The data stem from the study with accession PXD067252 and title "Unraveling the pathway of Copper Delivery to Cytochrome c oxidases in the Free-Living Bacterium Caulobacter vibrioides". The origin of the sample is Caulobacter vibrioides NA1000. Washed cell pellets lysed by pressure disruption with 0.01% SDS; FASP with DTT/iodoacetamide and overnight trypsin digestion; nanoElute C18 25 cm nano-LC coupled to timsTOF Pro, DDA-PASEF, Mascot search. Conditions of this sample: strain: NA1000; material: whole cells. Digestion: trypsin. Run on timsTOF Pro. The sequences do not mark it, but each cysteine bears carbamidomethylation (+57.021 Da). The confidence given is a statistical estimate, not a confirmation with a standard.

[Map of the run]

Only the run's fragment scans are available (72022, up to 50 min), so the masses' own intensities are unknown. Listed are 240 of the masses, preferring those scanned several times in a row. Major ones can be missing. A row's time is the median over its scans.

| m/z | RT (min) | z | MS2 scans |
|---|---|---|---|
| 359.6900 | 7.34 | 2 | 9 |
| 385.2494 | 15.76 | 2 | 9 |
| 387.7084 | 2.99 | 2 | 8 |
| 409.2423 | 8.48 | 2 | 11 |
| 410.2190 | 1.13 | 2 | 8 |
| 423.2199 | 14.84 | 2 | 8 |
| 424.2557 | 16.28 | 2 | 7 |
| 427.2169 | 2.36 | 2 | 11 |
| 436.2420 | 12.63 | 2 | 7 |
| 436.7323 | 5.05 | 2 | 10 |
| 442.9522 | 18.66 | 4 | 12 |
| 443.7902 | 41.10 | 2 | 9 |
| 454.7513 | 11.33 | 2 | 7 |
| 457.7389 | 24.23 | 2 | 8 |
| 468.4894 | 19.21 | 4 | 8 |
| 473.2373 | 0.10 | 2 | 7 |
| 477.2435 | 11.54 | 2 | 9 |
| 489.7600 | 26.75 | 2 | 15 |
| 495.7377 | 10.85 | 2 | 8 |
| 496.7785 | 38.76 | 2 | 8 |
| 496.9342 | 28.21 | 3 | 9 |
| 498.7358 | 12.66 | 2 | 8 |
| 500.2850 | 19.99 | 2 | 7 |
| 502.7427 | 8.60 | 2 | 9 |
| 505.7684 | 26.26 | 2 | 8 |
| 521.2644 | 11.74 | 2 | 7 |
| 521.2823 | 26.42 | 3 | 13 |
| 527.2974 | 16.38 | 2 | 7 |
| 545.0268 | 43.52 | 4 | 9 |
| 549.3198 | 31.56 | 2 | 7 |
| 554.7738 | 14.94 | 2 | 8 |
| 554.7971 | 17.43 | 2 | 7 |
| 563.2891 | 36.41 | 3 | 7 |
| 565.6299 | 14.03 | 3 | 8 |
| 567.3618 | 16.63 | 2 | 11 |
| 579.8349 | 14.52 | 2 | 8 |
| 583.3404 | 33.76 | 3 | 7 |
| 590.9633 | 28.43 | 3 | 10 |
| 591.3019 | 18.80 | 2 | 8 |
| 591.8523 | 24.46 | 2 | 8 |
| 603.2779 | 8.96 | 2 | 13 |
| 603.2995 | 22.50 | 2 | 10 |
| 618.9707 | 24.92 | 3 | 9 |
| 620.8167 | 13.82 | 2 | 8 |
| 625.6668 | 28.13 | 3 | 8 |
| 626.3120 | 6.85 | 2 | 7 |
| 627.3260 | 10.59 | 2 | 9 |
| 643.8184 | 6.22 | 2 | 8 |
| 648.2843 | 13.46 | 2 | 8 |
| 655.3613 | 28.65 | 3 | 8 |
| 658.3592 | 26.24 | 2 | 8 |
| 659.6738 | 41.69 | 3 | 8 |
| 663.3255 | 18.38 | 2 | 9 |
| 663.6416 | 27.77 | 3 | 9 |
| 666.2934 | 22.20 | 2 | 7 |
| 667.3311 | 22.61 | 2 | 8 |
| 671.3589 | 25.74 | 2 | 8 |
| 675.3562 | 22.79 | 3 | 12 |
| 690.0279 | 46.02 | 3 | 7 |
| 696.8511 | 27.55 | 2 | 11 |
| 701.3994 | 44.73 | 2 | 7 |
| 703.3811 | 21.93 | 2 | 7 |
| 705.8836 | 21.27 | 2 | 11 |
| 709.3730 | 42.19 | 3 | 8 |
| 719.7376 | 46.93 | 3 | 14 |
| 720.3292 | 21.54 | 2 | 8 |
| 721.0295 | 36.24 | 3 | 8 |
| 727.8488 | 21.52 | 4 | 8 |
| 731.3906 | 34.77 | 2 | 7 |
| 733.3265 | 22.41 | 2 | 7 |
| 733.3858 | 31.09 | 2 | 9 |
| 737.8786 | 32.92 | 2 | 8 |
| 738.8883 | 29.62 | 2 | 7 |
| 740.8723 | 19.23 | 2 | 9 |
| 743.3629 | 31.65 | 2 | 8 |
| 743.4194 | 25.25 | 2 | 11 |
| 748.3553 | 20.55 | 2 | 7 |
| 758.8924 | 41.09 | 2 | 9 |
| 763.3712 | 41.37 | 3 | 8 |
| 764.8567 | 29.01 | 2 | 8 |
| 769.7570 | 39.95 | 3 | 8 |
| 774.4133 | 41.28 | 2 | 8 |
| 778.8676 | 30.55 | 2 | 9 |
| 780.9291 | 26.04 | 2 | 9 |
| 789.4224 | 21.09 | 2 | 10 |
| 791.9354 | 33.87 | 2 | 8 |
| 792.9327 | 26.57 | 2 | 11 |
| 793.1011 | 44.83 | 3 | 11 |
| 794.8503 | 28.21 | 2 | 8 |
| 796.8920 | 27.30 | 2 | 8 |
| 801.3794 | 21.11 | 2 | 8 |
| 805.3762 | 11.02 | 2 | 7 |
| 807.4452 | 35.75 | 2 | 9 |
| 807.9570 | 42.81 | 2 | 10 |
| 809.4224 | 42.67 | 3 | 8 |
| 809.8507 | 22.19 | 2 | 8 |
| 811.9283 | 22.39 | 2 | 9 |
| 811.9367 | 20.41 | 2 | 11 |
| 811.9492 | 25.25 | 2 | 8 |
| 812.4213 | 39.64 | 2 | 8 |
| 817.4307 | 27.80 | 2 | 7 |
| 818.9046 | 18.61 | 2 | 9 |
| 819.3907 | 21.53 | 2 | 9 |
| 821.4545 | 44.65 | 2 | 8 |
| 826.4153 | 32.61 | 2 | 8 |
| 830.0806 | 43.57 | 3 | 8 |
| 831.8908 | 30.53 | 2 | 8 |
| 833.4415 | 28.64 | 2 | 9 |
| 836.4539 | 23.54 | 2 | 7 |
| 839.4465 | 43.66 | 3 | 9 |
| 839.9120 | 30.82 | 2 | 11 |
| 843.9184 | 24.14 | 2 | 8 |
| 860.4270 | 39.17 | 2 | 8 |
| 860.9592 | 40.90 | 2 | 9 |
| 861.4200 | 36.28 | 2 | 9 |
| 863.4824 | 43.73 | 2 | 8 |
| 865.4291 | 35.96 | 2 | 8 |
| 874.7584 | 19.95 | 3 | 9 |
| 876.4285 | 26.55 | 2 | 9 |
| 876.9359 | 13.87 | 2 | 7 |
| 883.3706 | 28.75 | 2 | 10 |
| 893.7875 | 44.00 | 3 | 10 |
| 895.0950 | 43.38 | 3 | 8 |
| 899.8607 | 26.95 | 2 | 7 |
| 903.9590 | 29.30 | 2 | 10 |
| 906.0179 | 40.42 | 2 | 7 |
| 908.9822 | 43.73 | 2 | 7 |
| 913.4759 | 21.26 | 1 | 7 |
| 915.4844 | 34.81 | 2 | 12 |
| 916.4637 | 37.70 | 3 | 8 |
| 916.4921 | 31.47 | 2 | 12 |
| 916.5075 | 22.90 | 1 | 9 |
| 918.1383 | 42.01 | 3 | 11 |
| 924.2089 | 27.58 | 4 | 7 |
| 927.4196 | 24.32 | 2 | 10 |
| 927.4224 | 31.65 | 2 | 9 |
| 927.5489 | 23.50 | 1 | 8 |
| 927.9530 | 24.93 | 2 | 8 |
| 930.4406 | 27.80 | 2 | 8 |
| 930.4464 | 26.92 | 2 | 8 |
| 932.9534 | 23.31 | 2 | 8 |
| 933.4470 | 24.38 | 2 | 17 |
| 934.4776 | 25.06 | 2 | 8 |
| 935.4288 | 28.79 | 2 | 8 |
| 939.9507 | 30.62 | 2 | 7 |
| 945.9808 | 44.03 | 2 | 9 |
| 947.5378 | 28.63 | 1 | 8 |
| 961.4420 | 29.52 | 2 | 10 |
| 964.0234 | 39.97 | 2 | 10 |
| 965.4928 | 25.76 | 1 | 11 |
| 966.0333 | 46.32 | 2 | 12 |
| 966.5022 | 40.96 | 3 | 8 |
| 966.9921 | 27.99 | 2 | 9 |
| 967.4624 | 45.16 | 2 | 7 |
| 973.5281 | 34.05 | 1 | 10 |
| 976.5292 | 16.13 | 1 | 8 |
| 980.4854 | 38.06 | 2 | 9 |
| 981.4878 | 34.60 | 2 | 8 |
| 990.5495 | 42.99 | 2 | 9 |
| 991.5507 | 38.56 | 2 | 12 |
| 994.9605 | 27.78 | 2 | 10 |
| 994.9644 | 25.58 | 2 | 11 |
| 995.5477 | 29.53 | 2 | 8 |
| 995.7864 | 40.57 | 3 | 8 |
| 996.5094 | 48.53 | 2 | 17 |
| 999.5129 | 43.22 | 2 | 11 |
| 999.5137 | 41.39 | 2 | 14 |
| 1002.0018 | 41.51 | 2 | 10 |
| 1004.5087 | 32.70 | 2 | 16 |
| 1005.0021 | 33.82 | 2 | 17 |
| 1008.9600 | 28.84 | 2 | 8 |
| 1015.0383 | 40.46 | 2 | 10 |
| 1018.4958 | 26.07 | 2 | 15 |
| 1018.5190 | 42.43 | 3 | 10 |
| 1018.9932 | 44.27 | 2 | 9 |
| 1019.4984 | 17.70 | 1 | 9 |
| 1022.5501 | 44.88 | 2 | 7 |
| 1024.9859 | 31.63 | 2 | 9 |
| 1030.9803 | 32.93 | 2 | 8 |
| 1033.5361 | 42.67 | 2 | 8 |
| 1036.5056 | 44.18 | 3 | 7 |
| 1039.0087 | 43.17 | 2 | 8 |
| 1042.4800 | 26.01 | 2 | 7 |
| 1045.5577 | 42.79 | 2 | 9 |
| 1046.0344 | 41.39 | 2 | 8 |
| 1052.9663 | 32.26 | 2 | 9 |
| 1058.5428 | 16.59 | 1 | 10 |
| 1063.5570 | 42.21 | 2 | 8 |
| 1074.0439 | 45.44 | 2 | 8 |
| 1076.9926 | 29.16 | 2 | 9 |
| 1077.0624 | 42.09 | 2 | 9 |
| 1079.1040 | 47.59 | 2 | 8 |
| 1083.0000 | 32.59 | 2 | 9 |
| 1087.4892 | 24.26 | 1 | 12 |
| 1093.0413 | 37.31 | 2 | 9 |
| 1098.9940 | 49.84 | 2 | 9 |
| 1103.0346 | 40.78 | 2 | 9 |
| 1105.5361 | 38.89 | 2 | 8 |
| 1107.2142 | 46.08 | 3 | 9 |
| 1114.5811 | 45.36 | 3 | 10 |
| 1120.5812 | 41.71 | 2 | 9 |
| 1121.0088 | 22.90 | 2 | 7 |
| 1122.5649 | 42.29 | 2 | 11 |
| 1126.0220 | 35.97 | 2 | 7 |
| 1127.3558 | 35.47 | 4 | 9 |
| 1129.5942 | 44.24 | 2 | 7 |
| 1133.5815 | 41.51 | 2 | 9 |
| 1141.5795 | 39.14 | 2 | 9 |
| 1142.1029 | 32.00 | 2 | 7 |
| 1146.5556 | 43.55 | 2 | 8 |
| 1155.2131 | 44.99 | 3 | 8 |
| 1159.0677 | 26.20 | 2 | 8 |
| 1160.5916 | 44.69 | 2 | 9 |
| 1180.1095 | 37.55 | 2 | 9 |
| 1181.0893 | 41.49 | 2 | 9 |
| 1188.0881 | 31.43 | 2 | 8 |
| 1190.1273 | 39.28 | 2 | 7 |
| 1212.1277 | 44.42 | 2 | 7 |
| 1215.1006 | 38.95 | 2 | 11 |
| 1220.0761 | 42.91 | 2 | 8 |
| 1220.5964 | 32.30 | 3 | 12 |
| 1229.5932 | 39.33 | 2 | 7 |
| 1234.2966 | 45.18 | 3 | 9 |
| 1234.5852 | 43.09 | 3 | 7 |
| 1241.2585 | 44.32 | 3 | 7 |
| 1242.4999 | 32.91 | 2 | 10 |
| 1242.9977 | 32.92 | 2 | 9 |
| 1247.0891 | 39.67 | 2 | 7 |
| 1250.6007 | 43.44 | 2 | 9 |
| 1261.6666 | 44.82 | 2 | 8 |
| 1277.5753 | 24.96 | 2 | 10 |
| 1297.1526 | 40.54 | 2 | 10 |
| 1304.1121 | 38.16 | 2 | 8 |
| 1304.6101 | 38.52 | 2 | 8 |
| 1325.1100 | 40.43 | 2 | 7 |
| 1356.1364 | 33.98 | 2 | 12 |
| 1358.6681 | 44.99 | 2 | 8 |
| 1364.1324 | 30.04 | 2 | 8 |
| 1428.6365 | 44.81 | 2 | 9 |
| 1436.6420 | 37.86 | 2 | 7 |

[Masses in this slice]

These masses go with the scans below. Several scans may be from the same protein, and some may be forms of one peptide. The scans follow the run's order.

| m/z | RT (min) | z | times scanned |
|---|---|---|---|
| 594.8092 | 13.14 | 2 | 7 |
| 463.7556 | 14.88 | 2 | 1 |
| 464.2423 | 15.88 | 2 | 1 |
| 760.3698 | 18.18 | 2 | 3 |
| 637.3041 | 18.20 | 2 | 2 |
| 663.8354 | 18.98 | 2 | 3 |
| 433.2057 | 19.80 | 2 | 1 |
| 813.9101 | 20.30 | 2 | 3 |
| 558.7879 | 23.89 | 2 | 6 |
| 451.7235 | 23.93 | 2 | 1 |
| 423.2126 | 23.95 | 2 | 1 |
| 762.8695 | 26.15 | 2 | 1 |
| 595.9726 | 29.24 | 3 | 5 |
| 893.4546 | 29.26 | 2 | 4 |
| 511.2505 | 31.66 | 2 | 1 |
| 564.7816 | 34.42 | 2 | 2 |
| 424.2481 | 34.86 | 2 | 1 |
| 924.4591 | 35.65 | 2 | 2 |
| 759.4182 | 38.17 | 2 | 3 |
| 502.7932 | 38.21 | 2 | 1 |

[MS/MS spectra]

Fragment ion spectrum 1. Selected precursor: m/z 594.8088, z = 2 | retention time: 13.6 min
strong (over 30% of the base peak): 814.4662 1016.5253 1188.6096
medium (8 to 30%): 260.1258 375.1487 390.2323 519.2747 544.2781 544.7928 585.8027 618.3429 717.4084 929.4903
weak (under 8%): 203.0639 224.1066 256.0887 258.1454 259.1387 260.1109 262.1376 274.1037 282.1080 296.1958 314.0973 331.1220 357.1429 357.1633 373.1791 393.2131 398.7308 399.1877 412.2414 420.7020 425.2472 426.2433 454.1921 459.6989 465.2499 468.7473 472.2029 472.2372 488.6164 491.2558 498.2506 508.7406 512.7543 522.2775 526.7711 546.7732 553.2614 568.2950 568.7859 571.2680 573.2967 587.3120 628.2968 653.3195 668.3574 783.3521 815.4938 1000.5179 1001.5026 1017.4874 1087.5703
Interpretation: TASDPVVEKDK (near certain, 99%)
From: Chaperone protein DnaK (dnaK, P20442)
Interpreted peaks: 814.4662: y7, 1188.6096: precursor, 1016.5253: y9, 618.3429: y5, 390.2323: y3, 929.4903: y8, 519.2747: y4, 717.4084: y6, 585.8027: precursor-H2O^2, 260.1258: b3, 544.2781: y10^2, 375.1487: b4, 472.2029: b5, 512.7543: b10-H2O^2, 357.1429: b4-H2O, 668.3574: int(PVVEKD), 399.1877: int(SDPV), 454.1921: b5-H2O, 571.2680: b6, 465.2499: y8^2, 1087.5703: y10, 274.1037: int(ASD), 398.7308: y7-H2O^2, 472.2372: int(VEKD), 296.1958: int(PVV), 262.1376: y2, 553.2614: b6-H2O, 258.1454: int(EK), 203.0639: int(SD)

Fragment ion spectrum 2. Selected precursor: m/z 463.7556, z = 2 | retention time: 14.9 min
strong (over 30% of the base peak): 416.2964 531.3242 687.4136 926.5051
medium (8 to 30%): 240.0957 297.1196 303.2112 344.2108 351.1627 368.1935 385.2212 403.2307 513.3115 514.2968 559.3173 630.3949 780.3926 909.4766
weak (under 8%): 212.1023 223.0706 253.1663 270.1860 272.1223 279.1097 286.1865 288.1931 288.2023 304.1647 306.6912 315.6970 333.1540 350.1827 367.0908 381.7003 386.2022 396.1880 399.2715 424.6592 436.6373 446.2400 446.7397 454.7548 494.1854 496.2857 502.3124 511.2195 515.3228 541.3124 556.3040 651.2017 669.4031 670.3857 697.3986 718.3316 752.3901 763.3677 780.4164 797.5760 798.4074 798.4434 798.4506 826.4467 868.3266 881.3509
Interpretation: (-18.01)-EQGVDLRK (likely, 75%); else anything else (long shot, 25%)
From: Chaperone protein DnaK (dnaK, P20442), if the peptide is right
Interpreted peaks: 531.3242: y4, 687.4136: y6, 926.5051: precursor, 416.2964: y3, 297.1196: b3, 368.1935: a4, 630.3949: y5, 513.3115: y4-H2O, 514.2968: y4-NH3, 344.2108: y6^2, 240.0957: b2, 385.2212: int(DLR), 780.3926: b7, 303.2112: y2, 670.3857: y6-NH3, 669.4031: y6-H2O, 272.1223: int(GVD), 399.2715: y3-NH3, 798.4434: y7-NH3, 286.1865: y2-NH3, 454.7548: precursor-H2O^2, 315.6970: y5^2, 396.1880: b4, 511.2195: b5, 763.3677: b7-NH3, 223.0706: b2-NH3, 306.6912: y5-H2O^2, 494.1854: b5-NH3, 279.1097: b3-H2O, 381.7003: b7-H2O^2, 212.1023: a2

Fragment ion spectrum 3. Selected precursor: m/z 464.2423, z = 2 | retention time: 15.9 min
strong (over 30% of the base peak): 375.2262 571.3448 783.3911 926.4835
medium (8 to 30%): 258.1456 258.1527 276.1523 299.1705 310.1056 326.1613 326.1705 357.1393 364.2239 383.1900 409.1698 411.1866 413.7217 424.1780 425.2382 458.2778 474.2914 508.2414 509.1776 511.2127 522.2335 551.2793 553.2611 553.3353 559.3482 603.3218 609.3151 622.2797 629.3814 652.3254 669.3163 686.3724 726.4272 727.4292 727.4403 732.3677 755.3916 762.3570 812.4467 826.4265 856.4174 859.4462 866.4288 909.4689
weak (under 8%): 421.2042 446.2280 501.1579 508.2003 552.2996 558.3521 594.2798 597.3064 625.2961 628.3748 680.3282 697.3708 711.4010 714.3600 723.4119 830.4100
Against scan 1, this peptide measures about 261.13 Da lighter. Shifted by that mass, divided by the ion's charge: that scan's y9 to 755.3916 (y7 here), y10 to 826.4265 (y8 here), y10^2 to 413.7217 (y8^2 here).
Interpretation: TAS(-18.01)DPVVEK (likely, 80%); else T(-18.01)ASDPVVEK (long shot, 5%); else anything else (long shot, 15%)
Localization is not certain.
From: Chaperone protein DnaK (dnaK, P20442)
Interpreted peaks, assuming the first: 571.3448: y5, 375.2262: y3, 425.2382: int(PVVE), 474.2914: y4, 553.2611: b6, 826.4265: y8, 258.1456: y2-H2O, 413.7217: y8^2, 276.1523: y2, 553.3353: y5-H2O, 652.3254: b7, 357.1393: b4, 686.3724: y6, 755.3916: y7

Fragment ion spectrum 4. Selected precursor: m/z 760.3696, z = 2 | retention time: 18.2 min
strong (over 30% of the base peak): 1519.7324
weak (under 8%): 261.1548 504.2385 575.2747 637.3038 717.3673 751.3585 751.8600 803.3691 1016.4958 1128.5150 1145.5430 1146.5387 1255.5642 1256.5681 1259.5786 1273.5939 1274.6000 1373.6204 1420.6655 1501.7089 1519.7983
Interpretation: VFQGERPMAQDNK (near certain, 99%)
From: Chaperone protein DnaK (dnaK, P20442)
Interpreted peaks: 1519.7324: precursor, 1259.5786: b11, 1420.6655: y12, 261.1548: y2, 1256.5681: y11-NH3, 717.3673: b6, 751.8600: precursor-NH3^2, 751.3585: precursor-H2O^2, 637.3038: y11^2, 1016.4958: b9, 575.2747: y5, 803.3691: y7, 1373.6204: b12, 1273.5939: y11, 1145.5430: y10, 1128.5150: y10-NH3, 504.2385: y4

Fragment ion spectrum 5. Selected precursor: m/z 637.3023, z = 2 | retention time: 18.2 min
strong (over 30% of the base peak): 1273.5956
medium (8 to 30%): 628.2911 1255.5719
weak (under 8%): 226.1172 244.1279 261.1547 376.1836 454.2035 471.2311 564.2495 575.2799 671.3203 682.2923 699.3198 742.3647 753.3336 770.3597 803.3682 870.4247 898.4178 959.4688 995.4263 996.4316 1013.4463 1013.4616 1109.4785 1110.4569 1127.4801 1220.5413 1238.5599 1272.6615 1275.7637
Compared with scan 4, the neutral mass is about 246.13 Da lighter. Recurring here: scan 4's y2, y5 and y7. Shifted by that mass: that scan's b6 to 471.2311 (b4 here), b9 to 770.3597 (b7 here), b11 to 1013.4463 (b9 here), b12 to 1127.4801 (b10 here).
Interpretation: QGERPMAQDNK (near certain, 99%)
From: Chaperone protein DnaK (dnaK, P20442)
Interpreted peaks: 1273.5956: precursor, 628.2911: precursor-H2O^2, 1013.4463: b9, 261.1547: y2, 1127.4801: b10, 898.4178: b8, 471.2311: b4, 1110.4569: b10-NH3, 770.3597: b7, 996.4316: b9-NH3, 454.2035: b4-NH3, 682.2923: b6-NH3, 995.4263: b9-H2O, 376.1836: y3, 1109.4785: b10-H2O, 959.4688: y8, 699.3198: b6, 753.3336: b7-NH3, 575.2799: y5, 803.3682: y7, 742.3647: a7, 564.2495: b10^2, 870.4247: a8, 244.1279: y2-NH3

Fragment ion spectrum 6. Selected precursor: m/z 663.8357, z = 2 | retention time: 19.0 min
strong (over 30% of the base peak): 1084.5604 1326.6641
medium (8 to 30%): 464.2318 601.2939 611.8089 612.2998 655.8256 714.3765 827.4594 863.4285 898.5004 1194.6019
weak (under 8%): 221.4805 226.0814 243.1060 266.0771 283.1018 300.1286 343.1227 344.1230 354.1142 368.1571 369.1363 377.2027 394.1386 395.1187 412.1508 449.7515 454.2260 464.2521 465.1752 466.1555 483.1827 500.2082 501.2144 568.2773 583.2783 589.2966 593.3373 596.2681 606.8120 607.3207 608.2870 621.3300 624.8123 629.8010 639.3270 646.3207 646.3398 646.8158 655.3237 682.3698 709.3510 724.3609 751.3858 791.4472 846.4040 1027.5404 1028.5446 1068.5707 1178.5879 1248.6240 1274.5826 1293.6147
Interpretation: NQGEAILHSTEK (near certain, 99%)
From: Chaperone protein DnaK (dnaK, P20442)
Interpreted peaks: 1326.6641: precursor, 1084.5604: y10, 714.3765: y6, 601.2939: y5, 1194.6019: y11-H2O, 464.2318: y4, 898.5004: y8, 655.8256: precursor-NH3^2 isotope, 863.4285: b8, 827.4594: y7, 243.1060: b2, 377.2027: y3, 655.3237: precursor-NH3^2, 226.0814: b2-NH3, 596.2681: b6-NH3, 500.2082: b5, 483.1827: b5-NH3, 583.2783: y5-H2O, 283.1018: b3-NH3, 412.1508: b4-NH3, 1027.5404: y9, 709.3510: b7-NH3, 846.4040: b8-NH3, 449.7515: y8^2, 300.1286: b3, 606.8120: y11^2

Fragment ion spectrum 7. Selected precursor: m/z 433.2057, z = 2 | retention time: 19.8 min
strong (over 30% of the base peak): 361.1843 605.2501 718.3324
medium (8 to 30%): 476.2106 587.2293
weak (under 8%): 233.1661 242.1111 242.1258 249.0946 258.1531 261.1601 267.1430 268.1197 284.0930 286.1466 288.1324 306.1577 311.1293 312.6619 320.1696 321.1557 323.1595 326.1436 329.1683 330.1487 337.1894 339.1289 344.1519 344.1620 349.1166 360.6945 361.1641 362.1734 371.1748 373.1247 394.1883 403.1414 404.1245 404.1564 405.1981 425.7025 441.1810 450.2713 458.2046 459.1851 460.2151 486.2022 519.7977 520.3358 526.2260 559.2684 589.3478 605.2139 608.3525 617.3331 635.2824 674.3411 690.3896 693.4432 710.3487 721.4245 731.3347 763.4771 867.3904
Interpretation: FLEDGER (very likely, 95%)
From: Chaperone protein DnaK (dnaK, P20442)
Interpreted peaks: 605.2501: y5, 718.3324: y6, 361.1843: y3, 476.2106: y4, 261.1601: b2, 344.1519: y3-NH3, 233.1661: a2, 458.2046: y4-H2O, 459.1851: y4-NH3, 286.1466: y2-H2O

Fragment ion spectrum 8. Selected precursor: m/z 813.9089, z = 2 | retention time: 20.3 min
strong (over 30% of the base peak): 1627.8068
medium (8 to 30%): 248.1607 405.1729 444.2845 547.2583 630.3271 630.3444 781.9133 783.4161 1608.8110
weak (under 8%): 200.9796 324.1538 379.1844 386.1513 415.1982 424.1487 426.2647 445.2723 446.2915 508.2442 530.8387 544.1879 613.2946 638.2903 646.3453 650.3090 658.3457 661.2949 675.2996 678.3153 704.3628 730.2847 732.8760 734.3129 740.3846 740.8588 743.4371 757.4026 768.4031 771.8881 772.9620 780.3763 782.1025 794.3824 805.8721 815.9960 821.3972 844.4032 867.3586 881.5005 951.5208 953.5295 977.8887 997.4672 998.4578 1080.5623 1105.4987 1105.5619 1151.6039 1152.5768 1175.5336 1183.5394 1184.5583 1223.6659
Interpretation: M(+15.99)KEAAEAHLGEPVTK (near certain, 99%)
From: Chaperone protein DnaK (dnaK, P20442)
Interpreted peaks: 405.1729: b3, 630.3444: y6, 547.2583: b5, 444.2845: y4, 248.1607: y2, 781.9133: precursor-CH4SO^2, 740.3846: y14^2, 740.8588: b14^2, 743.4371: y7, 426.2647: y4-H2O, 867.3586: b8-NH3, 1151.6039: y11, 997.4672: b9, 1080.5623: y10, 1183.5394: b11, 951.5208: y9

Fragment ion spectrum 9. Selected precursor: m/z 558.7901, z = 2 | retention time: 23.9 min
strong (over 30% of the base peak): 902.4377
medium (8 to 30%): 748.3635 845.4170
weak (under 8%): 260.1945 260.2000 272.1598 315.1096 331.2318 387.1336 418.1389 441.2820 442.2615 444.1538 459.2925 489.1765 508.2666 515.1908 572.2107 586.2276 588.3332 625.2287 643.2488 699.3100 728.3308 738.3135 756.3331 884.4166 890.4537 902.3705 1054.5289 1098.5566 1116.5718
Interpretation: TIGPCEQALK (near certain, 99%)
From: Chaperone protein DnaK (dnaK, P20442)
Interpreted peaks: 902.4377: y8, 845.4170: y7, 748.3635: y6, 588.3332: y5, 459.2925: y4, 1116.5718: precursor, 515.1908: int(PCEQ), 444.1538: int(GPCE), 331.2318: y3, 508.2666: y9^2, 315.1096: int(GPC), 387.1336: int(PCE), 442.2615: y4-NH3, 489.1765: int(CEQA), 260.1945: y2, 586.2276: int(PCEQA), 418.1389: int(CEQ), 699.3100: int(PCEQAL), 441.2820: y4-H2O, 272.1598: b3

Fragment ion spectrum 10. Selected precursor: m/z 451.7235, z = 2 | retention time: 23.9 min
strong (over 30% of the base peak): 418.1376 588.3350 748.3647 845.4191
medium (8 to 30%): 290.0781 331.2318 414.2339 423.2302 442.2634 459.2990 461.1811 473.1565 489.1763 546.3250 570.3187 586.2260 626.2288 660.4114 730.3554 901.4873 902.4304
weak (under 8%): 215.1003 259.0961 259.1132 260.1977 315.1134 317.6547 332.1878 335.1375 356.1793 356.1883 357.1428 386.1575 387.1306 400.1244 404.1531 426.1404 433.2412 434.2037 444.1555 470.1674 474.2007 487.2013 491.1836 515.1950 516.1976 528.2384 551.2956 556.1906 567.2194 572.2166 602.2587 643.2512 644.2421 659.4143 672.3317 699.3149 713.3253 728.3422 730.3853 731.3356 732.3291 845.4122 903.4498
Compared with scan 9, this peptide measures about 214.13 Da lighter. Shared peaks include that scan's y2, y3, y4, y5, y6 and y7.
Interpretation: GPCEQALK (near certain, 99%)
From: Chaperone protein DnaK (dnaK, P20442)
Interpreted peaks: 748.3647: y6, 845.4191: y7, 588.3350: y5, 418.1376: int(CEQ), 489.1763: int(CEQA), 331.2318: y3, 586.2260: int(PCEQA), 570.3187: y5-H2O, 730.3554: y6-H2O, 626.2288: b6-NH3, 459.2990: y4, 442.2634: y4-NH3, 315.1134: b3, 572.2166: b5, 387.1306: int(PCE), 444.1555: b4, 699.3149: int(PCEQAL), 260.1977: y2, 731.3356: y6-NH3, 515.1950: int(PCEQ), 643.2512: b6, 426.1404: b4-H2O

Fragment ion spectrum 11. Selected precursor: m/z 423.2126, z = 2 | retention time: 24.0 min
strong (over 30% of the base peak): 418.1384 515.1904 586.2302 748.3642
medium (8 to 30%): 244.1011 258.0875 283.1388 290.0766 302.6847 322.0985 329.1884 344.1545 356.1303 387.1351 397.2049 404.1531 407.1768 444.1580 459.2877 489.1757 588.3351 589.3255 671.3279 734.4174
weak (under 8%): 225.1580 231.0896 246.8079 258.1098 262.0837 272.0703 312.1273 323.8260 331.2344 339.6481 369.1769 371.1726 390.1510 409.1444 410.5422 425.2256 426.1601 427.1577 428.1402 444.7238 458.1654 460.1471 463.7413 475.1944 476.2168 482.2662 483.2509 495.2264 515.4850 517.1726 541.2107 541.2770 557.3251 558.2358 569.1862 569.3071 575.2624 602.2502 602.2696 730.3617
Relative to scan 10, this peptide measures about 57.02 Da lighter. Recurring here: scan 10's y3, y4, y5 and y6. Moved by the same mass: that scan's b3 to 258.0875 (b2 here), b4 to 387.1351 (b3 here), b5 to 515.1904 (b4 here), b6 to 586.2302 (b5 here).
Interpretation: PCEQALK (very likely, 95%)
From: Chaperone protein DnaK (dnaK, P20442)
Interpreted peaks: 748.3642: y6, 515.1904: b4, 418.1384: int(CEQ), 586.2302: b5, 489.1757: int(CEQA), 258.0875: b2, 588.3351: y5, 459.2877: y4, 387.1351: b3, 331.2344: y3, 730.3617: y6-H2O, 558.2358: a5

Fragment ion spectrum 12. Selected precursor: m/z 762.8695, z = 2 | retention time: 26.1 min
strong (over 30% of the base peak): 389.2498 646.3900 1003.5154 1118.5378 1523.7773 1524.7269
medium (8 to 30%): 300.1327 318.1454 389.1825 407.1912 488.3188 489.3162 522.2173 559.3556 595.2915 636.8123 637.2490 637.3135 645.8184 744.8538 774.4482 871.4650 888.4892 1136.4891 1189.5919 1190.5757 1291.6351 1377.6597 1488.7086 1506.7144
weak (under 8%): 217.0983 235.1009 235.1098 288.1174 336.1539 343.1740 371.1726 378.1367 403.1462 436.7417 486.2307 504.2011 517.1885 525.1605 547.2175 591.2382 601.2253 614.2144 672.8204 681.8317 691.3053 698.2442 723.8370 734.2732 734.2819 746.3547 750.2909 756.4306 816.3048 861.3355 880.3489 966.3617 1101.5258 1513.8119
Interpretation: FSTADDNQSAVTIR (near certain, 99%)
From: Chaperone protein DnaK (dnaK, P20442)
Interpreted peaks: 1524.7269: precursor, 389.2498: y3, 646.3900: y6, 1118.5378: y10, 1003.5154: y9, 888.4892: y8, 645.8184: y12^2, 318.1454: b3-H2O, 559.3556: y5, 774.4482: y7, 1377.6597: y13, 1189.5919: y11, 389.1825: b4-H2O, 637.3135: y12-NH3^2, 488.3188: y4, 636.8123: y12-H2O^2, 407.1912: b4, 595.2915: y11^2, 1136.4891: b11, 871.4650: y8-NH3, 522.2173: b5, 637.2490: b6, 217.0983: b2-H2O, 756.4306: y7-H2O, 1101.5258: y10-NH3, 403.1462: int(TADD), 336.1539: b3, 861.3355: b8-H2O, 288.1174: int(TAD), 734.2732: b7-NH3, 966.3617: b9, 504.2011: b5-H2O, 235.1098: b2

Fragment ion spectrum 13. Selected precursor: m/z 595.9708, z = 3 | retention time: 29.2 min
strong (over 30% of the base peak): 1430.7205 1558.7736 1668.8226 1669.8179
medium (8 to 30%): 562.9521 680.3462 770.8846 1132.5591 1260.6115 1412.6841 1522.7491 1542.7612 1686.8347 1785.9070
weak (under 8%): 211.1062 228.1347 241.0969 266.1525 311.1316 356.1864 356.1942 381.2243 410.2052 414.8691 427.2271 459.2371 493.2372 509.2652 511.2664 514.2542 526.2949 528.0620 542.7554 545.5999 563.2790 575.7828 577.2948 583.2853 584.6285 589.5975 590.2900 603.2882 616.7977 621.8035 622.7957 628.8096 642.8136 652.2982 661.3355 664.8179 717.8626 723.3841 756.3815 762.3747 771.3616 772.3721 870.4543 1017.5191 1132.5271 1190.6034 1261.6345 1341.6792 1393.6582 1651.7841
Interpretation: VQQAVQDFFGREPHK (near certain, 99%)
From: Chaperone protein DnaK (dnaK, P20442)
Interpreted peaks: 1558.7736: y13, 1669.8179: y14-NH3, 1430.7205: y12, 1668.8226: y14-H2O, 1686.8347: y14, 1785.9070: precursor, 1260.6115: y10, 680.3462: y11^2, 1132.5591: y9, 1412.6841: y12-H2O, 770.8846: y13-H2O^2, 562.9521: y14^3, 509.2652: y8^2, 381.2243: y3, 1341.6792: y11-H2O, 621.8035: y10-H2O^2, 526.2949: b5, 410.2052: b4-NH3, 211.1062: b2-NH3, 1017.5191: y8, 723.3841: y6, 356.1942: b3, 590.2900: precursor-NH3^3, 228.1347: b2, 427.2271: b4, 870.4543: y7, 493.2372: y4-NH3

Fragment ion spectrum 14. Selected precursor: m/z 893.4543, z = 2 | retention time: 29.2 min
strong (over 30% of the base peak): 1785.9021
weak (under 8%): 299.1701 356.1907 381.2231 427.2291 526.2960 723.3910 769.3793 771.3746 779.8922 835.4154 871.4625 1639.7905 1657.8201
Same neutral mass as scan 13, at another charge and at about the same time. Shared peaks include scan 13's b3, b4, b5, y3 and y6.
Interpretation: VQQAVQDFFGREPHK (very likely, 90%)
From: Chaperone protein DnaK (dnaK, P20442)
Interpreted peaks: 1785.9021: precursor, 1639.7905: b14, 427.2291: b4, 381.2231: y3, 769.3793: b7, 771.3746: y13-NH3^2, 723.3910: y6, 526.2960: b5, 779.8922: y13^2, 835.4154: y14-NH3^2, 356.1907: b3

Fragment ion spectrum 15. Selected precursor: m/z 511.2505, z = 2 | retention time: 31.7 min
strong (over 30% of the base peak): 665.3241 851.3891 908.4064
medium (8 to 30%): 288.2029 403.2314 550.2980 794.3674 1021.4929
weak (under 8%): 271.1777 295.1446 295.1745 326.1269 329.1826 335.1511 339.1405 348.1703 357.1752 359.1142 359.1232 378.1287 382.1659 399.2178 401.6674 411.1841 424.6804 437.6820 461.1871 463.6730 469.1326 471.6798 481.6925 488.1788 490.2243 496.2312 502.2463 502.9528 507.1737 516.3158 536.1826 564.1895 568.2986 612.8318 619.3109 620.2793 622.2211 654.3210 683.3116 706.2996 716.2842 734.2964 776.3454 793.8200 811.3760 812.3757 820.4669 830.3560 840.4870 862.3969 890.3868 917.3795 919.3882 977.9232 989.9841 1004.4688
Interpretation: LGGEDFDLR (near certain, 99%)
From: Chaperone protein DnaK (dnaK, P20442)
Interpreted peaks: 908.4064: y8, 665.3241: y5, 851.3891: y7, 550.2980: y4, 288.2029: y2, 794.3674: y6, 1021.4929: precursor, 403.2314: y3, 734.2964: b7, 271.1777: y2-NH3, 329.1826: a4, 706.2996: a7, 357.1752: b4, 378.1287: int(DFD), 716.2842: b7-H2O, 502.2463: precursor-H2O^2, 507.1737: int(EDFD)

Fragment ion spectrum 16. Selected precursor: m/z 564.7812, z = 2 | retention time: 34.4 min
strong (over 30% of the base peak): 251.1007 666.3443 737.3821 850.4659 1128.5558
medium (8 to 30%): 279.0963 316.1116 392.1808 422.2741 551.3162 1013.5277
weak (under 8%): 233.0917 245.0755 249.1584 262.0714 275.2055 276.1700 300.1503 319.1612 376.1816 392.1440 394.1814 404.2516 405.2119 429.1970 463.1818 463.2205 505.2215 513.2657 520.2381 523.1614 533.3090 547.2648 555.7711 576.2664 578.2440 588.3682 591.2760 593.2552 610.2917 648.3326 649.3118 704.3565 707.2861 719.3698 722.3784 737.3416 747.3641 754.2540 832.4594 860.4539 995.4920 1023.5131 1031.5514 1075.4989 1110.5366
Interpretation: DYLADEFKK (near certain, 99%)
From: Chaperone protein DnaK (dnaK, P20442)
Interpreted peaks: 737.3821: y6, 850.4659: y7, 251.1007: a2, 1128.5558: precursor, 666.3443: y5, 279.0963: b2, 551.3162: y4, 422.2741: y3, 392.1808: b3, 1013.5277: y8, 316.1116: int(ADE), 463.1818: int(ADEF), 719.3698: y6-H2O, 429.1970: int(LADE), 276.1700: int(FK), 648.3326: y5-H2O, 392.1440: int(DEF), 555.7711: precursor-H2O^2, 707.2861: b6, 275.2055: y2, 578.2440: b5, 832.4594: y7-H2O, 245.0755: int(DE), 463.2205: b4, 533.3090: y4-H2O, 520.2381: int(DEFK), 405.2119: int(EFK), 649.3118: y5-NH3

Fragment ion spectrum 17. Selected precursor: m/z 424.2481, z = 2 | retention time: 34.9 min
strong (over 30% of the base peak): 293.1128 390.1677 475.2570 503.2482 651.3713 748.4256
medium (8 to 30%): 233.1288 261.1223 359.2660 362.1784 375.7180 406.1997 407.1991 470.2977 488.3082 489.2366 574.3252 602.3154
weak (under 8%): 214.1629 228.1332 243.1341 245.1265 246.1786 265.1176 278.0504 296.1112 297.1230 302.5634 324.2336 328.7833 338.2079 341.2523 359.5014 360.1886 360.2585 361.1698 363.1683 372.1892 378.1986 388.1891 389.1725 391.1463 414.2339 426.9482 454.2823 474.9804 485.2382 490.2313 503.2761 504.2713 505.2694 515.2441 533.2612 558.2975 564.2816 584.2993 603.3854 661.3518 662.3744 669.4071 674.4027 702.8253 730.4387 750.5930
Interpretation: VPYEIVK (near certain, 98%)
From: Chaperone protein DnaK (dnaK, P20442)
Interpreted peaks: 651.3713: y5, 748.4256: y6, 390.1677: int(PYE), 503.2482: int(PYEI), 293.1128: int(YE), 602.3154: b5, 261.1223: int(PY), 488.3082: y4, 470.2977: y4-H2O, 233.1288: int(PY-CO), 406.1997: int(YEI), 489.2366: b4, 574.3252: a5, 359.2660: y3, 243.1341: int(EI), 246.1786: y2, 265.1176: int(YE-CO), 360.1886: b3, 505.2694: int(YEIV), 341.2523: y3-H2O, 584.2993: b5-H2O, 388.1891: int(YEI-H2O)

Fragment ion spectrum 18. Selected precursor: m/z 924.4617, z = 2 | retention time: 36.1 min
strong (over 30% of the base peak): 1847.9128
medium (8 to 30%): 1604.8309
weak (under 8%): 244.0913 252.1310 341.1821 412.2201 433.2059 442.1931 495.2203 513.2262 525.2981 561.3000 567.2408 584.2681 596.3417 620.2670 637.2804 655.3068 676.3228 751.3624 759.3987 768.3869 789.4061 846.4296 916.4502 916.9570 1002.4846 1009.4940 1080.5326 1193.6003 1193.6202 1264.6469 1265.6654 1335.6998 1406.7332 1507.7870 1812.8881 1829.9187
Interpretation: NEPTAAALAYGLDKNDGK (near certain, 99%)
From: Chaperone protein DnaK (dnaK, P20442)
Interpreted peaks: 1847.9128: precursor, 1604.8309: y16, 1080.5326: y10, 846.4296: y8, 655.3068: b7, 1009.4940: y9, 584.2681: b6, 768.3869: b8, 561.3000: y5, 1335.6998: y13, 1406.7332: y14, 567.2408: b6-NH3, 676.3228: y6, 341.1821: int(PTAA), 495.2203: b5-H2O, 412.2201: int(PTAAA), 433.2059: y4, 1264.6469: y12, 513.2262: b5, 1193.6202: y11, 442.1931: b4, 244.0913: b2, 751.3624: b8-NH3, 789.4061: y7, 1507.7870: y15, 1002.4846: b10

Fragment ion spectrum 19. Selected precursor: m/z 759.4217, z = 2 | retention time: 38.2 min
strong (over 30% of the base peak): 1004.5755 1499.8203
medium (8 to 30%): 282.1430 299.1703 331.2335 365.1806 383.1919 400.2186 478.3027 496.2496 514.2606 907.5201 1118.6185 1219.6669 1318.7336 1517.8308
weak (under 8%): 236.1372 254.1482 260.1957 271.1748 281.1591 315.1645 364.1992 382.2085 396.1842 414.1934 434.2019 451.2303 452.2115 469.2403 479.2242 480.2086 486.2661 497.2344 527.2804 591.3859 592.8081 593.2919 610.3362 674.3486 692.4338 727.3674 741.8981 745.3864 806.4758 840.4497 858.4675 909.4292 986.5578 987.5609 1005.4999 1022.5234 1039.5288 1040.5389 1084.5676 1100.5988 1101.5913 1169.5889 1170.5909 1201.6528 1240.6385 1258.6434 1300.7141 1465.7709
Interpretation: QAVTNPTNTLFAIK (near certain, 99%)
From: Chaperone protein DnaK (dnaK, P20442)
Interpreted peaks: 1004.5755: y9, 1517.8308: precursor, 299.1703: b3, 1219.6669: y11, 1118.6185: y10, 478.3027: y4, 383.1919: b4-NH3, 514.2606: b5, 496.2496: b5-H2O, 1318.7336: y12, 400.2186: b4, 331.2335: y3, 282.1430: b3-NH3, 907.5201: y8, 497.2344: b5-NH3, 1022.5234: b10-H2O, 987.5609: y9-H2O isotope, 806.4758: y7, 986.5578: y9-H2O, 382.2085: b4-H2O, 591.3859: y5, 281.1591: b3-H2O, 692.4338: y6, 1101.5913: y10-NH3, 260.1957: y2, 1300.7141: y12-H2O, 674.3486: int(PTNTLF), 1040.5389: b10, 315.1645: int(VTN), 1100.5988: y10-H2O, 610.3362: y11^2, 271.1748: a3, 1240.6385: b12-H2O, 527.2804: int(PTNTL), 1258.6434: b12, 1201.6528: y11-H2O, 486.2661: a5, 1170.5909: b11-H2O isotope, 1169.5889: b11-H2O

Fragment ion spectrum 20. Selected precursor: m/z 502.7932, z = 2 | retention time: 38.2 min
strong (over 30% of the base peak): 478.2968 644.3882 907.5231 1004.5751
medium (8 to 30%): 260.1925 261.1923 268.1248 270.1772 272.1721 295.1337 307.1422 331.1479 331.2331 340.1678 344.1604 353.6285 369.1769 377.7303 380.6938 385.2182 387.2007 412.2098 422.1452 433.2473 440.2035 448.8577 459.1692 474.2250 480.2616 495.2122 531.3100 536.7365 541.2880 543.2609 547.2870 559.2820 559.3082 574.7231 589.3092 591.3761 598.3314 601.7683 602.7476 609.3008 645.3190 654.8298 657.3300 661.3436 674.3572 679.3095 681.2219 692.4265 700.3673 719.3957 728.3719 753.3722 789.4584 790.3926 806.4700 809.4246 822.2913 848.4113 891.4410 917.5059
Against scan 19, the neutral mass is about 513.26 Da lighter. Recurring here: that scan's y2, y3, y4, y5, y6, y7 and y8.
Interpretation: PTNTLFAIK (near certain, 99%)
From: Chaperone protein DnaK (dnaK, P20442)
Interpreted peaks: 907.5231: y8, 478.2968: y4, 657.3300: b6-NH3, 591.3761: y5, 692.4265: y6, 789.4584: y7-NH3, 331.2331: y3, 806.4700: y7, 728.3719: b7-NH3, 295.1337: b3-H2O, 260.1925: y2, 674.3572: b6

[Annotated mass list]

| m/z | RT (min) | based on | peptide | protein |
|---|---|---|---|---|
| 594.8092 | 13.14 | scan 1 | TASDPVVEKDK | dnaK |
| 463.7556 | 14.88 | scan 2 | (-18.01)-EQGVDLRK (uncertain) | dnaK, if the peptide is right |
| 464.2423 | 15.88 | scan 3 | TAS(-18.01)DPVVEK (site uncertain) | dnaK |
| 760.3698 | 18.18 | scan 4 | VFQGERPMAQDNK | dnaK |
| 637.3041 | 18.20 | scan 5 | QGERPMAQDNK | dnaK |
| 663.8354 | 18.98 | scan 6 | NQGEAILHSTEK | dnaK |
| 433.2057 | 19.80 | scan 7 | FLEDGER | dnaK |
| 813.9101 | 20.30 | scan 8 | M(+15.99)KEAAEAHLGEPVTK | dnaK |
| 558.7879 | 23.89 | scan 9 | TIGPCEQALK | dnaK |
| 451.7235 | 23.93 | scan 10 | GPCEQALK | dnaK |
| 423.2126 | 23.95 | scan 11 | PCEQALK | dnaK |
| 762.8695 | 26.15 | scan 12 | FSTADDNQSAVTIR | dnaK |
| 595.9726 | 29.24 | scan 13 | VQQAVQDFFGREPHK | dnaK |
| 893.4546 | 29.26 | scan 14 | VQQAVQDFFGREPHK | dnaK |
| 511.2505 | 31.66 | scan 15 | LGGEDFDLR | dnaK |
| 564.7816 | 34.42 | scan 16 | DYLADEFKK | dnaK |
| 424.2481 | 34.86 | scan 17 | VPYEIVK | dnaK |
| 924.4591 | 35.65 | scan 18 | NEPTAAALAYGLDKNDGK | dnaK |
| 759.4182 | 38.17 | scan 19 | QAVTNPTNTLFAIK | dnaK |
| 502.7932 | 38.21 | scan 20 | PTNTLFAIK | dnaK |

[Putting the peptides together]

- Scans 1, 3, 4, 5, 6, 7, 8, 9, 10, 11, 12, 13, 14, 15, 16, 17, 18, 19 and 20: 18 peptides of Chaperone protein DnaK (dnaK, P20442). These scans cover residues 42-48, 57-70, 76-86, 89-95, 123-137, 170-187, 222-230, 233-241, 311-320, 344-358, 421-447 and 532-543 of its 631 residues. Scan 2 may belong here too.